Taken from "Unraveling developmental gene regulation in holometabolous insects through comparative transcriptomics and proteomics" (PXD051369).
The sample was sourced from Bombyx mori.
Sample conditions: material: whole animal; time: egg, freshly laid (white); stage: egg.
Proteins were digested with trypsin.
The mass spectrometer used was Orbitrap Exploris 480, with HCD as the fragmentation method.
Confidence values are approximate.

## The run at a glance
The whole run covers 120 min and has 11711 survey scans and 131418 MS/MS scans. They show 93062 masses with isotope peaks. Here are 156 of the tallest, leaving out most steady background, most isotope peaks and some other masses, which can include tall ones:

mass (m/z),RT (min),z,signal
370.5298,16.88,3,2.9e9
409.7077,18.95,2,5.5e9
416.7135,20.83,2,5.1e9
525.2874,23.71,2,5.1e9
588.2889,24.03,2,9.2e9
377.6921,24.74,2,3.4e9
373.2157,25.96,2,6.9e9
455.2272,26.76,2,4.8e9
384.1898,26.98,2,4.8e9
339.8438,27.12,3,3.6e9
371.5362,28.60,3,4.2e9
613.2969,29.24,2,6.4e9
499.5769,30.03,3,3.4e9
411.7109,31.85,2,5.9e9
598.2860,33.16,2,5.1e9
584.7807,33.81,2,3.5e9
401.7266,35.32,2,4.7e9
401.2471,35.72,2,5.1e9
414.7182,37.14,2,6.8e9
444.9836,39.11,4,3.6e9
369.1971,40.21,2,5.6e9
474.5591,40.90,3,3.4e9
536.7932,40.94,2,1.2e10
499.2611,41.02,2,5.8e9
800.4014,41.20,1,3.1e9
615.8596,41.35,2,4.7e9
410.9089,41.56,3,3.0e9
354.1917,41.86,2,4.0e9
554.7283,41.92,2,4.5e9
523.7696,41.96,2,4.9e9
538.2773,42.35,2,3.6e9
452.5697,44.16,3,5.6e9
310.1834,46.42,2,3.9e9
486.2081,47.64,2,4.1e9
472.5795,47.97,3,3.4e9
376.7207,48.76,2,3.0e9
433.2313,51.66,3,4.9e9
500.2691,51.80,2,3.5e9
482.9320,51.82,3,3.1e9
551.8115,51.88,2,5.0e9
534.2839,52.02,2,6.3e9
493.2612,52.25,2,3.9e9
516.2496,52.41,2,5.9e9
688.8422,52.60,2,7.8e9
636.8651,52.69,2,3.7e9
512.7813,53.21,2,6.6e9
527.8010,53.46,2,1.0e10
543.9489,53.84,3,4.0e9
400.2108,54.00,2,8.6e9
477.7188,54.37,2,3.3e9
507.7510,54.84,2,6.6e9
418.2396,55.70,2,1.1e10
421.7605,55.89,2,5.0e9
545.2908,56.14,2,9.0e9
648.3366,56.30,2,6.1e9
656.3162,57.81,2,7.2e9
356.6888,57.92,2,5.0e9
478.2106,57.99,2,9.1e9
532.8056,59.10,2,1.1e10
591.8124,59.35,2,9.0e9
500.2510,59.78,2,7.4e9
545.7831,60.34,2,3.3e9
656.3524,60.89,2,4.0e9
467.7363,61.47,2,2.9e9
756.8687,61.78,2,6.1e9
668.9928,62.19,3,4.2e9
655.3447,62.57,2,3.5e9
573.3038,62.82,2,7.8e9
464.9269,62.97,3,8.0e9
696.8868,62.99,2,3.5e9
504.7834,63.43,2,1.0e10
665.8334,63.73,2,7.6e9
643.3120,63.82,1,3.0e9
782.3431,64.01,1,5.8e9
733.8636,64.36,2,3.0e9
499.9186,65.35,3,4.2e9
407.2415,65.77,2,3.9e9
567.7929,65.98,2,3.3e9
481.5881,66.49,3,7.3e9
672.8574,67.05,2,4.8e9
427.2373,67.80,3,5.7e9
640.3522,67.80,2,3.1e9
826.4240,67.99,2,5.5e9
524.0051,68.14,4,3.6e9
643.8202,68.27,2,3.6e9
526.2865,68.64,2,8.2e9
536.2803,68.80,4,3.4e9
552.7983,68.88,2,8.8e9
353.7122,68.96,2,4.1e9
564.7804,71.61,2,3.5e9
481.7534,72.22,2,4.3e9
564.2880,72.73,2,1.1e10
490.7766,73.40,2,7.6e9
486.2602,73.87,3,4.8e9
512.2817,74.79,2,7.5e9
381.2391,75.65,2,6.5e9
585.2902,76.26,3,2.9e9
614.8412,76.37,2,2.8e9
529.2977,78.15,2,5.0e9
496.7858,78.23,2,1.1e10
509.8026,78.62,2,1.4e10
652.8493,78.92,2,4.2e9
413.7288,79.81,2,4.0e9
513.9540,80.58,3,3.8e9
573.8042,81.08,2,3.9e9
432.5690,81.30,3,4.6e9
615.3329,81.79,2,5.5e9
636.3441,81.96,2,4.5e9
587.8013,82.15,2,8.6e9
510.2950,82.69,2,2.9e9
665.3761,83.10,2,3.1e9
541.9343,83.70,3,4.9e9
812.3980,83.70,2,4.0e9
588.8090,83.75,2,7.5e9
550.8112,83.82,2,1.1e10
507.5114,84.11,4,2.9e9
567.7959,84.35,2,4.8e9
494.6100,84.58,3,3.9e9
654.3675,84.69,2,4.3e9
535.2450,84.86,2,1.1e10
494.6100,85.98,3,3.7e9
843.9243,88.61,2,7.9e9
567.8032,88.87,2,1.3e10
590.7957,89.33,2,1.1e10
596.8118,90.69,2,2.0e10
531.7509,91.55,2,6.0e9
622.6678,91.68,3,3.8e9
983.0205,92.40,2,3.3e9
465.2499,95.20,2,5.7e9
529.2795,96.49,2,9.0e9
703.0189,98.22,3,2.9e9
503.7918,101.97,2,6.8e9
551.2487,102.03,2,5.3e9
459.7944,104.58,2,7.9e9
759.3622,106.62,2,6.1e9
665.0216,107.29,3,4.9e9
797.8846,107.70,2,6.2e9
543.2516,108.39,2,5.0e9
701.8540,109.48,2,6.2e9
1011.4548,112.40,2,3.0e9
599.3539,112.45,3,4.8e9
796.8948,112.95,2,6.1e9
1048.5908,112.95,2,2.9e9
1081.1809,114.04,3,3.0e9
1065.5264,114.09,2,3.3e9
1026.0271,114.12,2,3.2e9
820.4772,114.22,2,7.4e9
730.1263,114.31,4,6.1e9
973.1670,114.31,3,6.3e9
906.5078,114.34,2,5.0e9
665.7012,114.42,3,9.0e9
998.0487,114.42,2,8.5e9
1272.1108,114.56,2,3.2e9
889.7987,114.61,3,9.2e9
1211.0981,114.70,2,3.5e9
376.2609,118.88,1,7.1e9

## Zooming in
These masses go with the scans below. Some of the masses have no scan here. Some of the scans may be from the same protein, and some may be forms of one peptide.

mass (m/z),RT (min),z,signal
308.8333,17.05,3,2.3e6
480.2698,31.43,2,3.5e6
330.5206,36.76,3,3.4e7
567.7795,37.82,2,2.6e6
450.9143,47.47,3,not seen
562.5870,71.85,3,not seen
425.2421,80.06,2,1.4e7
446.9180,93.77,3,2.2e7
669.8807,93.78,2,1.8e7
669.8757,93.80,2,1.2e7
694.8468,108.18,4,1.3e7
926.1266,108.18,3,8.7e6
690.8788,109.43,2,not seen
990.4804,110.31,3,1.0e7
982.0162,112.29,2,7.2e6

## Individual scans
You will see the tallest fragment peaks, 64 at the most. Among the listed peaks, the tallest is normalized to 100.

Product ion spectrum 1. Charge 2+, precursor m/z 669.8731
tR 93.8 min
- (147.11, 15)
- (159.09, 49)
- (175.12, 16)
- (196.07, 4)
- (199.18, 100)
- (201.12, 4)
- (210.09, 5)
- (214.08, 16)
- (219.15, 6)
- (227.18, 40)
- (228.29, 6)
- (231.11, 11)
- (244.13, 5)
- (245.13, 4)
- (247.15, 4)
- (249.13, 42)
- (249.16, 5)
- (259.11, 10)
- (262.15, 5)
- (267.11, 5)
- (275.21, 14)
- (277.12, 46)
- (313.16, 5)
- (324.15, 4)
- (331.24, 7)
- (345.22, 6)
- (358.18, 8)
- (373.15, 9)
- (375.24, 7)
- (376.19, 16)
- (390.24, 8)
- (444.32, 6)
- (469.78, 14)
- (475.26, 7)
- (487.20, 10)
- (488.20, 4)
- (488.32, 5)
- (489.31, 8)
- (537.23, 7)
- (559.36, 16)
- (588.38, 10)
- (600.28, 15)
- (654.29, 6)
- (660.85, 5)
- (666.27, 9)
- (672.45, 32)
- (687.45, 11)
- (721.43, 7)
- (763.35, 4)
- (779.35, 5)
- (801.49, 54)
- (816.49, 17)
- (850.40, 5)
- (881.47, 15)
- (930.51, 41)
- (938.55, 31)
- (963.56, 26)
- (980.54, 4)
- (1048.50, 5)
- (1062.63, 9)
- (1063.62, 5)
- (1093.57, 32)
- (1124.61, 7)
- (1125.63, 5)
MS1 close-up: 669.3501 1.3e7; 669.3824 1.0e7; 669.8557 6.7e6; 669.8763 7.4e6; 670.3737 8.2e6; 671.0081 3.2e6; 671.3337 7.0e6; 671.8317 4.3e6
Leading candidate: EFVFEVVVDKK, 0.99
From: Bleomycin hydrolase (A0A8R2AIQ6)
Peak annotations: 147.11 y1, 275.21 y2, 390.24 y3, 489.31 y4, 588.38 y5, 687.45 y6, 816.49 y7, 963.56 y8, 1062.63 y9, 277.12 b2, 376.19 b3, 259.11 b2-H2O, 358.18 b3-H2O, 249.13 a2, 475.26 internal VFEV

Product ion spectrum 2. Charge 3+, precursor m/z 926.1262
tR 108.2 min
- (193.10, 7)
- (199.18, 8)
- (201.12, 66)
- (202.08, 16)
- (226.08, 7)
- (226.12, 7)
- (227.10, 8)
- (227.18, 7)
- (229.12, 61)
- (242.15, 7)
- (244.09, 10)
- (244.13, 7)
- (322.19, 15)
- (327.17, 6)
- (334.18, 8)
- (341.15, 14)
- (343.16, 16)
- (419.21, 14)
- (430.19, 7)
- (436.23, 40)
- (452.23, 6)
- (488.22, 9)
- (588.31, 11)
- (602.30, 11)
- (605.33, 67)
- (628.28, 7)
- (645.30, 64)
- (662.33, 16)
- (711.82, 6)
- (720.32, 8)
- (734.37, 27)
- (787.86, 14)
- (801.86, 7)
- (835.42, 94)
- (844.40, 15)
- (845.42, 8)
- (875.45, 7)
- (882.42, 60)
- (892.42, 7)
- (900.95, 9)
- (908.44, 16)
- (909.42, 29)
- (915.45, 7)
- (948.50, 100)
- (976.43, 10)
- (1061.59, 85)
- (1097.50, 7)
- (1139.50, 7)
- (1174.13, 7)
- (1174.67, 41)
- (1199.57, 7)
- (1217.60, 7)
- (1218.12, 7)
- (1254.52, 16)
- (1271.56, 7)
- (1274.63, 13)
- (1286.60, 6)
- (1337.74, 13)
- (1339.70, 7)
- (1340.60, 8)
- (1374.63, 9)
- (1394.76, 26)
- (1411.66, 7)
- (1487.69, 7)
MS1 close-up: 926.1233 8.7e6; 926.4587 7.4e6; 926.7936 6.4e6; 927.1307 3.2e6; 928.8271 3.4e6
Leading candidate: VENSSSDKEYDKGYLLLTEPWFR, 0.99
From: Bleomycin hydrolase (A0A8R2AIQ6)
Peak annotations: 322.19 y2, 605.33 y4, 734.37 y5, 835.42 y6, 948.50 y7, 1061.59 y8, 1174.67 y9, 1337.74 y10, 1394.76 y11, 1217.60 y20^2+, 1274.63 y21^2+, 229.12 b2, 343.16 b3, 430.19 b4, 976.43 b9, 1139.50 b10, 1254.52 b11, 720.32 b13^2+, 801.86 b14^2+, 201.12 a2, 199.18 internal LL-CO, 202.08 internal NS, 226.08 internal EN-H2O, 227.10 internal EP, 227.18 internal LL, 244.09 internal EN, 244.13 internal DK, 334.18 internal GYL

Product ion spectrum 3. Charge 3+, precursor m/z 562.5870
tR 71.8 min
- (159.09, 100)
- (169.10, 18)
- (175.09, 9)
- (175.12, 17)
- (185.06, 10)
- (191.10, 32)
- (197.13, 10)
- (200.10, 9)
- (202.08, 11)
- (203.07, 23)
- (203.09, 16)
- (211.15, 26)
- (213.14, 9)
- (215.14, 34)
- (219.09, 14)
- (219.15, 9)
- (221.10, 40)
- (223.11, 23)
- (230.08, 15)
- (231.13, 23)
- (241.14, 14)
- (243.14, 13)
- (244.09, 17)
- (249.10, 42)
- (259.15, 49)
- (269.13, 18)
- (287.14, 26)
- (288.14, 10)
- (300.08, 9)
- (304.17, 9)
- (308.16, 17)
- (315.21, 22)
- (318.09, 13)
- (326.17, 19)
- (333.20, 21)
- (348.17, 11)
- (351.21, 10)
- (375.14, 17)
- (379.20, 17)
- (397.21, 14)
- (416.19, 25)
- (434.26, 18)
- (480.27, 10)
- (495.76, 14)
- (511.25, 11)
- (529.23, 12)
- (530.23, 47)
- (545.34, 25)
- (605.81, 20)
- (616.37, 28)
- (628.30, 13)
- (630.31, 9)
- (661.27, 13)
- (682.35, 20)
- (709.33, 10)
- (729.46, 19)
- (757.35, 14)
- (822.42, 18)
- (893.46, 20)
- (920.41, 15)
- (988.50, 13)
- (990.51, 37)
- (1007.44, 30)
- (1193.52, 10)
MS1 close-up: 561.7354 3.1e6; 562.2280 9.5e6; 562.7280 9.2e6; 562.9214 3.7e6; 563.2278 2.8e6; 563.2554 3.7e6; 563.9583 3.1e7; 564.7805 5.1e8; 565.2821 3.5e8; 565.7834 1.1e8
Leading candidate: LESYWSYEVC[Carbamidomethyl]HGR, 0.99
From: Endoplasmic reticulum lectin 1 (A0A8R1WIS1)
Peak annotations: 175.12 y1, 529.23 y4, 628.30 y5, 757.35 y6, 920.41 y7, 1007.44 y8, 1193.52 y9, 243.14 b2, 215.14 a2, 159.09 immonium W

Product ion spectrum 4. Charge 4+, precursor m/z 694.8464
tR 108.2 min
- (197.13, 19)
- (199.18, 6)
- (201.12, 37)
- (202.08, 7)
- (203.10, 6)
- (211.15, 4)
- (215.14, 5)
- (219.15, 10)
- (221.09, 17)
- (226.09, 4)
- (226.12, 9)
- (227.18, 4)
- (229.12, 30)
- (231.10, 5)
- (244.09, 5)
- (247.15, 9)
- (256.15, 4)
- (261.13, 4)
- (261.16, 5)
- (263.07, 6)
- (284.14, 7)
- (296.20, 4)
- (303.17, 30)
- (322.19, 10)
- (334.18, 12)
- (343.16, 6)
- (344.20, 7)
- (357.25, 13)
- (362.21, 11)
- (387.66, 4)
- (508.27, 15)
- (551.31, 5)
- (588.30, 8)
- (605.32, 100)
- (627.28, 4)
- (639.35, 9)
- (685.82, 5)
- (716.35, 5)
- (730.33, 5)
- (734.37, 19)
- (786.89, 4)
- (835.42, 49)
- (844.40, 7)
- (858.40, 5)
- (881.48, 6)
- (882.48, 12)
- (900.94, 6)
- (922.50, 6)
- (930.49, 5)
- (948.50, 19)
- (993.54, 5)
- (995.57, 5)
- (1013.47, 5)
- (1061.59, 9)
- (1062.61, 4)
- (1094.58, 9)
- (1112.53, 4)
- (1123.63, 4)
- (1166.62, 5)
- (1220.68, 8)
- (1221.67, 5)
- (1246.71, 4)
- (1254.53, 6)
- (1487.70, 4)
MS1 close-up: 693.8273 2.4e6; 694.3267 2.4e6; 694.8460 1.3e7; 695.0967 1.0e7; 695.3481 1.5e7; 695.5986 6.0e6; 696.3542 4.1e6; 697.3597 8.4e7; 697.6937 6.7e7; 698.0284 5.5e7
The same neutral mass as scan 2, at another charge and at about the same time. Recurring here: that scan's b3, b11, y2, y4, y5, y6, y7 and y8.
Leading candidate: VENSSSDKEYDKGYLLLTEPWFR, 0.90
From: Bleomycin hydrolase (A0A8R2AIQ6)
Peak annotations: 322.19 y2, 508.27 y3, 605.32 y4, 303.17 y4^2+, 734.37 y5, 835.42 y6, 948.50 y7, 1061.59 y8, 229.12 b2, 343.16 b3, 1254.53 b11, 858.40 b15^2+, 588.30 y4-NH3, 716.35 y5-H2O, 930.49 y7-H2O, 201.12 a2, 197.13 internal LT-H2O, 199.18 internal LL-CO, 202.08 internal NS, 215.14 internal LT, 221.09 internal GY, 226.09 internal EN-H2O, 227.18 internal LL, 244.09 internal EN, 256.15 internal PW-CO, 284.14 internal PW, 334.18 internal GYL

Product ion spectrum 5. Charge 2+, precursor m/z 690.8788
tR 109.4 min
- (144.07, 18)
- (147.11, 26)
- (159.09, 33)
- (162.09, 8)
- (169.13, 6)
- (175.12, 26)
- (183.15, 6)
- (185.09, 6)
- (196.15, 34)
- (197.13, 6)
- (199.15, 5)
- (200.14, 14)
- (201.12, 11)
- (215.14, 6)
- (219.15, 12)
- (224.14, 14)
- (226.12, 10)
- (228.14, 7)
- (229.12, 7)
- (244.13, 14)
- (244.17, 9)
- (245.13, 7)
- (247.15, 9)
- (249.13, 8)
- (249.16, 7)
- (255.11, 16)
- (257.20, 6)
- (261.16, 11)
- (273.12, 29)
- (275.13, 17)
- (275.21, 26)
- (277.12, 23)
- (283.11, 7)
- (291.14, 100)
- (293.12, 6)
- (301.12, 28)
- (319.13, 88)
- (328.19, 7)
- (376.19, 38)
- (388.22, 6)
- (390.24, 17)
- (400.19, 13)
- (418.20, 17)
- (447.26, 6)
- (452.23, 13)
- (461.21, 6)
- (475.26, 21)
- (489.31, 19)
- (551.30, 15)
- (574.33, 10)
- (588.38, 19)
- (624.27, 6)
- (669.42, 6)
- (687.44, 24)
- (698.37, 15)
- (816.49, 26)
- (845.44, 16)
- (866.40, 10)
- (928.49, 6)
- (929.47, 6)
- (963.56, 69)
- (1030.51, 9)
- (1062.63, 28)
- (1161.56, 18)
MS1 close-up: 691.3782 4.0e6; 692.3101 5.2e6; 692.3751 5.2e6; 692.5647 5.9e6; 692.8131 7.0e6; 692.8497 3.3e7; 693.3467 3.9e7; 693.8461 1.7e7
Compared with scan 1, the neutral mass is about 42.01 Da heavier. Recurring here: scan 1's y1, y2, y4, y5, y6, y7, y8 and y9. Moved by the same mass: that scan's b2 to 319.13, b3 to 418.20.
Leading candidate: [Acetyl]-EFVFEVVVDKK, 0.80; else none of these, 0.20
From: Bleomycin hydrolase (A0A8R2AIQ6), if the peptide is right
Peak annotations: 147.11 y1, 275.21 y2, 489.31 y4, 588.38 y5, 687.44 y6, 816.49 y7, 963.56 y8, 1062.63 y9, 319.13 b2, 418.20 b3, 257.20 y2-H2O, 301.12 b2-H2O, 400.19 b3-H2O, 144.07 a1, 291.14 a2, 199.15 internal VV, 201.12 internal EV-CO, 219.15 internal FV-CO, 229.12 internal EV, 244.13 internal DK, 247.15 internal FV, 249.13 internal FE-CO, 277.12 internal FE, 328.19 internal EVV, 376.19 internal VFE, 475.26 internal VFEV

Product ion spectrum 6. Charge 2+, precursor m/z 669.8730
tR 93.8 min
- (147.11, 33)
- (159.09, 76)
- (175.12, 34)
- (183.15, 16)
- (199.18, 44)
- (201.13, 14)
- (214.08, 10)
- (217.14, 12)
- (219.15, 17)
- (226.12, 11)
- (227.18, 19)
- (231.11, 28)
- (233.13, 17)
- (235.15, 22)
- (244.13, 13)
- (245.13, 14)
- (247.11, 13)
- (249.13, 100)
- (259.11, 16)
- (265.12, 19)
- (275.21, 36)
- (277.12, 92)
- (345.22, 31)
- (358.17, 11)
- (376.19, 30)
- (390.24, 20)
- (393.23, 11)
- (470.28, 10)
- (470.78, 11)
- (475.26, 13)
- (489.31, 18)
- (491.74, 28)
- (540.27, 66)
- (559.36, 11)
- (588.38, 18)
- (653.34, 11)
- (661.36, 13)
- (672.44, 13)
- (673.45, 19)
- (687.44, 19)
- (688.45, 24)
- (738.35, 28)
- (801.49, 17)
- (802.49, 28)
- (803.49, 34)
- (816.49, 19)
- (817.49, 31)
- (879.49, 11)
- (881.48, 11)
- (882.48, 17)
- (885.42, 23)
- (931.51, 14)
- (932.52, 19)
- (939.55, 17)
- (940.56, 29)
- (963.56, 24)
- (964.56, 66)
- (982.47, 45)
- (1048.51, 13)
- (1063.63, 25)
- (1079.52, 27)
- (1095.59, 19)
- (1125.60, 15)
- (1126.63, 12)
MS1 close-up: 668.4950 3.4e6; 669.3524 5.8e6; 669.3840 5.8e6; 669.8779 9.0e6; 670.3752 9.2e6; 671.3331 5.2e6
The same precursor as scan 1 and at about the same time. Shared peaks include that scan's y1, y2, y3, y4, y5, y6, y7 and y8.
Leading candidate: EFVFEVVVDKK, 0.99
From: Bleomycin hydrolase (A0A8R2AIQ6)
Peak annotations: 147.11 y1, 275.21 y2, 390.24 y3, 489.31 y4, 588.38 y5, 687.44 y6, 816.49 y7, 963.56 y8, 277.12 b2, 376.19 b3, 259.11 b2-H2O, 358.17 b3-H2O, 249.13 a2, 661.36 precursor-NH3^2+, 475.26 internal VFEV

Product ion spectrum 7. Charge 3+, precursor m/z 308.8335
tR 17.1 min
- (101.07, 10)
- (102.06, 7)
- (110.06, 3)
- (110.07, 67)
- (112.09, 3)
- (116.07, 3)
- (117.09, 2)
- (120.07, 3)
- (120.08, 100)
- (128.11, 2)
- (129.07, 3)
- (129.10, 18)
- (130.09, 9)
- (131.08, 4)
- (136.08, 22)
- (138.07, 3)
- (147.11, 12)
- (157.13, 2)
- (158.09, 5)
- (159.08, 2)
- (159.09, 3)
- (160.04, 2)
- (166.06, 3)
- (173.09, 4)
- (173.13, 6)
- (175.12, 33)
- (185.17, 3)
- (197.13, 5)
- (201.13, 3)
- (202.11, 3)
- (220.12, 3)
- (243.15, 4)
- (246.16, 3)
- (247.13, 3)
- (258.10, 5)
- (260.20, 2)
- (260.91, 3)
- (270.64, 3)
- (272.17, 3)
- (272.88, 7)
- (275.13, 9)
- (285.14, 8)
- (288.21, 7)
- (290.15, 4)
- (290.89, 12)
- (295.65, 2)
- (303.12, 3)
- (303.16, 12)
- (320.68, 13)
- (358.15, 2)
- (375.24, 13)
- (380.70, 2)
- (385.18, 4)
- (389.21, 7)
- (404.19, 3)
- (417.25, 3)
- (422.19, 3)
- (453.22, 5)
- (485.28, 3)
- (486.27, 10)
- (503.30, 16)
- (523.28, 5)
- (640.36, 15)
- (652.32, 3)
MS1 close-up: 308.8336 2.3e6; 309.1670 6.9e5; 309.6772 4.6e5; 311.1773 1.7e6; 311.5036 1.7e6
Leading candidate: FHHQSIR, 0.99
From: Endoplasmic reticulum lectin 1 (A0A8R1WIS1)
Peak annotations: 175.12 y1, 288.21 y2, 375.24 y3, 503.30 y4, 640.36 y5, 320.68 y5^2+, 389.21 y6^2+, 285.14 b2, 422.19 b3, 158.09 y1-NH3, 485.28 y4-H2O, 486.27 y4-NH3, 243.15 y4-H2O^2+, 380.70 y6-NH3^2+, 404.19 b3-H2O, 303.16 precursor-NH3^3+, 173.13 internal SI-CO, 201.13 internal SI, 247.13 internal HH-CO, 275.13 internal HH, 101.07 immonium Q, 110.07 immonium H, 112.09 immonium R-NH3, 120.08 immonium F

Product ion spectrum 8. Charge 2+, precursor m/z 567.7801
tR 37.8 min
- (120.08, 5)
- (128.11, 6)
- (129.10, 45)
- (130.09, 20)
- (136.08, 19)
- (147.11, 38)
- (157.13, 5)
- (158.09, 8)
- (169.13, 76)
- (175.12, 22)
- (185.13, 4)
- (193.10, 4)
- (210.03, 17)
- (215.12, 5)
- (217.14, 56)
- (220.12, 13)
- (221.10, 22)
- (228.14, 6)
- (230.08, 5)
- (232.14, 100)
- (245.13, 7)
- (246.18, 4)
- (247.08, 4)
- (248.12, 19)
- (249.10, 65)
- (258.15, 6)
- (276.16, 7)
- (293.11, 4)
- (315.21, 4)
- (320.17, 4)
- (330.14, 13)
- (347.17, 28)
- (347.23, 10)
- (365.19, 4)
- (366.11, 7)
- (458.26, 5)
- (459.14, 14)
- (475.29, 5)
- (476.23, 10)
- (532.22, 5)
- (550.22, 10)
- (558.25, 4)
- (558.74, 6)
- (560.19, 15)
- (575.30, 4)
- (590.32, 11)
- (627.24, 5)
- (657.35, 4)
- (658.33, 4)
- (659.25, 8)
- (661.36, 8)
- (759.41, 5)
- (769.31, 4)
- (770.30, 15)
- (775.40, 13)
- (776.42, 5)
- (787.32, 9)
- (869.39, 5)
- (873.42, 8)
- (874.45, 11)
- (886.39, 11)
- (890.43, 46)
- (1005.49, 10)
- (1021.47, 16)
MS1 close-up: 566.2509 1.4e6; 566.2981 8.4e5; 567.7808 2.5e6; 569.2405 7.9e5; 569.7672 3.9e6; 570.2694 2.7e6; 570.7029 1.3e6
Leading candidate: LMDNADQTVK, 0.99
From: Endoplasmic reticulum lectin 1 (A0A8R1WIS1)
Peak annotations: 147.11 y1, 246.18 y2, 347.23 y3, 475.29 y4, 590.32 y5, 661.36 y6, 775.40 y7, 890.43 y8, 1021.47 y9, 245.13 b2, 129.10 y1-H2O, 130.09 y1-NH3, 458.26 y4-NH3, 217.14 a2

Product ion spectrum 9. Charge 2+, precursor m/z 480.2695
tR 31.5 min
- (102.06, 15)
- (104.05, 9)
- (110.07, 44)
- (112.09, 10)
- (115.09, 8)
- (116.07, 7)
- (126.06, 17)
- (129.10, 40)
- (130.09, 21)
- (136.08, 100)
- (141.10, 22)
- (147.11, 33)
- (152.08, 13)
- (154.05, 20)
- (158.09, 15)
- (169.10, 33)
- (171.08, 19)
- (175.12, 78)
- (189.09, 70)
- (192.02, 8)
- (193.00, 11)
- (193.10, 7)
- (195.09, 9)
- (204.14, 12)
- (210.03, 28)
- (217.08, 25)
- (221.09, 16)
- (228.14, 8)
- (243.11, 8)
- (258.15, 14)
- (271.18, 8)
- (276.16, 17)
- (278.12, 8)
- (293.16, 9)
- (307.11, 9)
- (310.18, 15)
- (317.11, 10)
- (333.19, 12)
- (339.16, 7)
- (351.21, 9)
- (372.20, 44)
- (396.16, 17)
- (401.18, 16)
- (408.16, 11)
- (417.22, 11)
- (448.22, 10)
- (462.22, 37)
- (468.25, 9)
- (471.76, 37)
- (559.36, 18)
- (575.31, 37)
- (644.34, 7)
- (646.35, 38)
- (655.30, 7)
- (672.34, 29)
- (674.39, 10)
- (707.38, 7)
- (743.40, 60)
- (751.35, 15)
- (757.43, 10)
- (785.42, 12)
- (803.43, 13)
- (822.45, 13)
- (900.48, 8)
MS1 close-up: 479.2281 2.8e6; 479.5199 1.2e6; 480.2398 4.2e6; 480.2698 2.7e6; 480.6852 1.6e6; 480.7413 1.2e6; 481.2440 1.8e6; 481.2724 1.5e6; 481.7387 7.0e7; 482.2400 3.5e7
Leading candidate: REDVTAIR, 0.98
From: Eukaryotic translation initiation factor 3 subunit G (eIF3-S4, Q1HE00)
Peak annotations: 175.12 y1, 559.36 y5, 674.39 y6, 803.43 y7, 401.18 b3, 672.34 b6, 785.42 b7, 158.09 y1-NH3, 271.18 y2-NH3, 655.30 b6-NH3, 644.34 a6, 757.43 a7, 471.76 precursor-NH3^2+, 102.06 immonium E, 112.09 immonium R-NH3

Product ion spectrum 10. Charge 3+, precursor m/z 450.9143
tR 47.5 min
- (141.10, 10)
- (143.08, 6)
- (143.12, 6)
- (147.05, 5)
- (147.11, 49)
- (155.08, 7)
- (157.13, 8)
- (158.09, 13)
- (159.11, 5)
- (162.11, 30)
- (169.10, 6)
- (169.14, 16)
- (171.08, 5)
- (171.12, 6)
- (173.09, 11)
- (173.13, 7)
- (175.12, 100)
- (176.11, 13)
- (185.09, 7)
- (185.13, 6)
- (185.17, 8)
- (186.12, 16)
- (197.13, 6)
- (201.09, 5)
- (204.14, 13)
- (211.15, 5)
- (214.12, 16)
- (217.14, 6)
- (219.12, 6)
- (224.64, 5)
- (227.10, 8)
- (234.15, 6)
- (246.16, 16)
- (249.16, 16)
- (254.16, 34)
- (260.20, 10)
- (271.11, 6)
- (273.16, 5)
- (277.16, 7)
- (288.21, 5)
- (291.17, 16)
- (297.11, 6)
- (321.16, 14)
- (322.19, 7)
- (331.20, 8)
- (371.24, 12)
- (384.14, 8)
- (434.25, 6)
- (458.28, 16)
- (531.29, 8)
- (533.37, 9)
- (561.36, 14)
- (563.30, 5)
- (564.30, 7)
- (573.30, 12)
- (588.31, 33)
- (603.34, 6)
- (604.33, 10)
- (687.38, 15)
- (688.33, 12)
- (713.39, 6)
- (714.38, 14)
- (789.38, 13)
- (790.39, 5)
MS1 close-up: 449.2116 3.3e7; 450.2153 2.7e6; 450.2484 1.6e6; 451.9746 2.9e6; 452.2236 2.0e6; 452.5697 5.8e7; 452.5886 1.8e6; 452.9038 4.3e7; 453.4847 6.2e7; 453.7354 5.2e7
Leading candidate: RPPPITDDSPVR isolated at M+1, 0.99
From: Endoplasmic reticulum lectin 1 (A0A8R1WIS1)
Peak annotations: 175.12 y1, 371.24 y3, 186.12 y3^2+, 458.28 y4, 573.30 y5, 688.33 y6, 789.38 y7, 254.16 b2, 176.11 b3^2+, 224.64 b4^2+, 561.36 b5, 588.31 b11^2+, 158.09 y1-NH3

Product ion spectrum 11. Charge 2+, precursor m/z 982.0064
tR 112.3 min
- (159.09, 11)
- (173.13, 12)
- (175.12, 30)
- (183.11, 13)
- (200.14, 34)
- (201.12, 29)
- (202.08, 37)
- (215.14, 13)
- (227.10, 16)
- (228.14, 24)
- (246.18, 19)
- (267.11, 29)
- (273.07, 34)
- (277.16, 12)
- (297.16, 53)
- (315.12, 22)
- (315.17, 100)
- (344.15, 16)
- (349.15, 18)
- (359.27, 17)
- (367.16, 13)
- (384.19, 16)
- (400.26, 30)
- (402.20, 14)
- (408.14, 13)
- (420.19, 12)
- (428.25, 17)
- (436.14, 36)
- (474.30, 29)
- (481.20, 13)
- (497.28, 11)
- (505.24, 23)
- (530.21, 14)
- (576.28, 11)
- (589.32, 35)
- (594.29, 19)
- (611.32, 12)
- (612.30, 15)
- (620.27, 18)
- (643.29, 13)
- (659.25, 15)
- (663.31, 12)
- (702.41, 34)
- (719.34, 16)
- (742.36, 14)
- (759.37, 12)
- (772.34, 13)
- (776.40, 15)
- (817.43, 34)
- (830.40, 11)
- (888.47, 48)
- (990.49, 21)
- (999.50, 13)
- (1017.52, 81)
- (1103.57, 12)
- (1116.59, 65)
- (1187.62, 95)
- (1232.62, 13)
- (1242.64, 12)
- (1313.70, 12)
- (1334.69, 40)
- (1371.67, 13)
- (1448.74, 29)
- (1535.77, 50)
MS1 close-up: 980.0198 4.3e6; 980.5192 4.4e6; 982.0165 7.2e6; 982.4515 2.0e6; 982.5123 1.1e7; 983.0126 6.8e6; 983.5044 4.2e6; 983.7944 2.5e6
Leading candidate: ISNLSNFAVEADIDDLVK, 0.99
From: Eukaryotic translation initiation factor 3 subunit G (eIF3-S4, Q1HE00)
Peak annotations: 246.18 y2, 359.27 y3, 474.30 y4, 589.32 y5, 702.41 y6, 817.43 y7, 888.47 y8, 1017.52 y9, 1116.59 y10, 1187.62 y11, 1334.69 y12, 1448.74 y13, 1535.77 y14, 201.12 b2, 315.17 b3, 428.25 b4, 776.40 b7, 999.50 y9-H2O, 183.11 b2-H2O, 297.16 b3-H2O, 497.28 b5-H2O, 611.32 b6-H2O, 612.30 b6-NH3, 759.37 b7-NH3, 173.13 a2, 400.26 a4, 200.14 internal NL-CO, 202.08 internal SN, 228.14 internal NL, 344.15 internal DID, 349.15 internal SNF, 402.20 internal SNLS, 420.19 internal SNFA

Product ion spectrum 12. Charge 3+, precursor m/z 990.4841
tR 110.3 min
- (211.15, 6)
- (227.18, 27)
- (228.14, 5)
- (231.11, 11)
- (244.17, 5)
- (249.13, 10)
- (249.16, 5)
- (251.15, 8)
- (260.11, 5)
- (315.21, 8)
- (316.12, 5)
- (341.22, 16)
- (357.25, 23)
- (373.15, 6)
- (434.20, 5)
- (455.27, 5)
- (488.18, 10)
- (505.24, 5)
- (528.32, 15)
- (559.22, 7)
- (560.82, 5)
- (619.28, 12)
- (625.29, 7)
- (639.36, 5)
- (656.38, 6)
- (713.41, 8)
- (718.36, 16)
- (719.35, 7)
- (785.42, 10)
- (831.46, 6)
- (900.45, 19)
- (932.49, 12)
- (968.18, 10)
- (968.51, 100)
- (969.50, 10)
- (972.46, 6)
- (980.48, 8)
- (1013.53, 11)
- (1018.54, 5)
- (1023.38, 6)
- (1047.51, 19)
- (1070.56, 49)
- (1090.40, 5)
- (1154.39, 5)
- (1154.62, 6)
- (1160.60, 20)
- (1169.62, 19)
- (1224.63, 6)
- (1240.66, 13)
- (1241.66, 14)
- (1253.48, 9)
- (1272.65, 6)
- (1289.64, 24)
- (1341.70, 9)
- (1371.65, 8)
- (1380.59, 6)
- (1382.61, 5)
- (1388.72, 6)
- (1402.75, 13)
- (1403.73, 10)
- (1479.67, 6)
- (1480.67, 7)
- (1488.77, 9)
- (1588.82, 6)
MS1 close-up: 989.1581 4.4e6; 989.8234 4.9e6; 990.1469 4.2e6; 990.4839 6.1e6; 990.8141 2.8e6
Leading candidate: LLYGDSC[Carbamidomethyl]MTHAMVFTAVGLDEQGNPLK isolated at M+2, 0.99
From: Bleomycin hydrolase (A0A8R2AIQ6)
Peak annotations: 357.25 y3, 528.32 y5, 656.38 y6, 785.42 y7, 900.45 y8, 1013.53 y9, 1070.56 y10, 1169.62 y11, 1240.66 y12, 1341.70 y13, 1488.77 y14, 227.18 b2, 1380.59 b12, 228.14 internal AVG, 341.22 internal AVGL, 1241.66 y12 isotope

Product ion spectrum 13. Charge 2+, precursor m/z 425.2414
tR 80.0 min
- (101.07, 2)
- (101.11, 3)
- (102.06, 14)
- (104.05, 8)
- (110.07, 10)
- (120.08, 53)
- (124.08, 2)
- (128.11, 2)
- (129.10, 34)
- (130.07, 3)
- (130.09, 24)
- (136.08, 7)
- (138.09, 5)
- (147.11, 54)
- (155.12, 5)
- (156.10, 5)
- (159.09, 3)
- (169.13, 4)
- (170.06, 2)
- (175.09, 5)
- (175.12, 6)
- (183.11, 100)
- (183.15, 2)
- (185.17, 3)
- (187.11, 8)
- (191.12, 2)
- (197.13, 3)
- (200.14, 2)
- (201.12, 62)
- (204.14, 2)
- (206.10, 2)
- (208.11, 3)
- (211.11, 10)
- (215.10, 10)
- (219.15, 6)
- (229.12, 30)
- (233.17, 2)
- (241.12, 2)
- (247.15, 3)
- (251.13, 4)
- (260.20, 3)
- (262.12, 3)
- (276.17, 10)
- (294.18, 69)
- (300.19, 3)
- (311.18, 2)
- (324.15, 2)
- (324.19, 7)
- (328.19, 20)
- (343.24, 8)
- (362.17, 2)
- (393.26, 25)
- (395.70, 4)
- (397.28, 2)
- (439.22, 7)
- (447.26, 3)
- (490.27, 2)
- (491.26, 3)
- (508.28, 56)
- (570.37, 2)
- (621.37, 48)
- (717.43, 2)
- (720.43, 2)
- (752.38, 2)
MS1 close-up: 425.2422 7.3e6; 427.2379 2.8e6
Leading candidate: EVLDVFK, 0.99
From: Bleomycin hydrolase (A0A8R2AIQ6)
Peak annotations: 147.11 y1, 294.18 y2, 508.28 y4, 621.37 y5, 311.18 y5^2+, 720.43 y6, 229.12 b2, 129.10 y1-H2O, 130.09 y1-NH3, 276.17 y2-H2O, 490.27 y4-H2O, 491.26 y4-NH3, 211.11 b2-H2O, 324.19 b3-H2O, 439.22 b4-H2O, 102.06 a1, 201.12 a2, 187.11 internal DV-CO, 215.10 internal DV, 219.15 internal VF-CO, 247.15 internal VF, 328.19 internal VLD, 362.17 internal DVF, 101.11 immonium K, 120.08 immonium F

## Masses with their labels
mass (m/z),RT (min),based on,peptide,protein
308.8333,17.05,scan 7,FHHQSIR,Endoplasmic reticulum lectin 1 (A0A8R1WIS1)
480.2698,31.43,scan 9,REDVTAIR,eIF3-S4
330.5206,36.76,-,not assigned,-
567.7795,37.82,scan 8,LMDNADQTVK,Endoplasmic reticulum lectin 1 (A0A8R1WIS1)
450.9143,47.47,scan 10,RPPPITDDSPVR isolated at M+1,Endoplasmic reticulum lectin 1 (A0A8R1WIS1)
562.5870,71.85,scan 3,LESYWSYEVC[Carbamidomethyl]HGR,Endoplasmic reticulum lectin 1 (A0A8R1WIS1)
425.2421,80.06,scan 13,EVLDVFK,Bleomycin hydrolase (A0A8R2AIQ6)
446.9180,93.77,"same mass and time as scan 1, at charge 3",EFVFEVVVDKK,Bleomycin hydrolase (A0A8R2AIQ6)
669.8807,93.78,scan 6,EFVFEVVVDKK,Bleomycin hydrolase (A0A8R2AIQ6)
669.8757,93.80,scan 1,EFVFEVVVDKK,Bleomycin hydrolase (A0A8R2AIQ6)
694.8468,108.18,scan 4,VENSSSDKEYDKGYLLLTEPWFR,Bleomycin hydrolase (A0A8R2AIQ6)
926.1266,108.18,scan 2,VENSSSDKEYDKGYLLLTEPWFR,Bleomycin hydrolase (A0A8R2AIQ6)
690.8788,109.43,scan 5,[Acetyl]-EFVFEVVVDKK (uncertain),"Bleomycin hydrolase (A0A8R2AIQ6), if the peptide is right"
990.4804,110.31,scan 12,LLYGDSC[Carbamidomethyl]MTHAMVFTAVGLDEQGNPLK isolated at M+2,Bleomycin hydrolase (A0A8R2AIQ6)
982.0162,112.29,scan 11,ISNLSNFAVEADIDDLVK,eIF3-S4

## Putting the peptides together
- Scans 1, 2, 4, 6, 12 and 13: 4 peptides of Bleomycin hydrolase (A0A8R2AIQ6). These scans cover residues 365-391, 394-427 and 432-438 of its 461 residues. Scan 5 may belong here too.
- Scans 3, 7, 8 and 10: 4 peptides of Endoplasmic reticulum lectin 1 (A0A8R1WIS1). These scans cover residues 108-120, 273-289 and 335-346 of its 517 residues.
- Scans 9 and 11: 2 peptides of Eukaryotic translation initiation factor 3 subunit G (eIF3-S4, Q1HE00). These scans cover residues 188-213 of its 274 residues.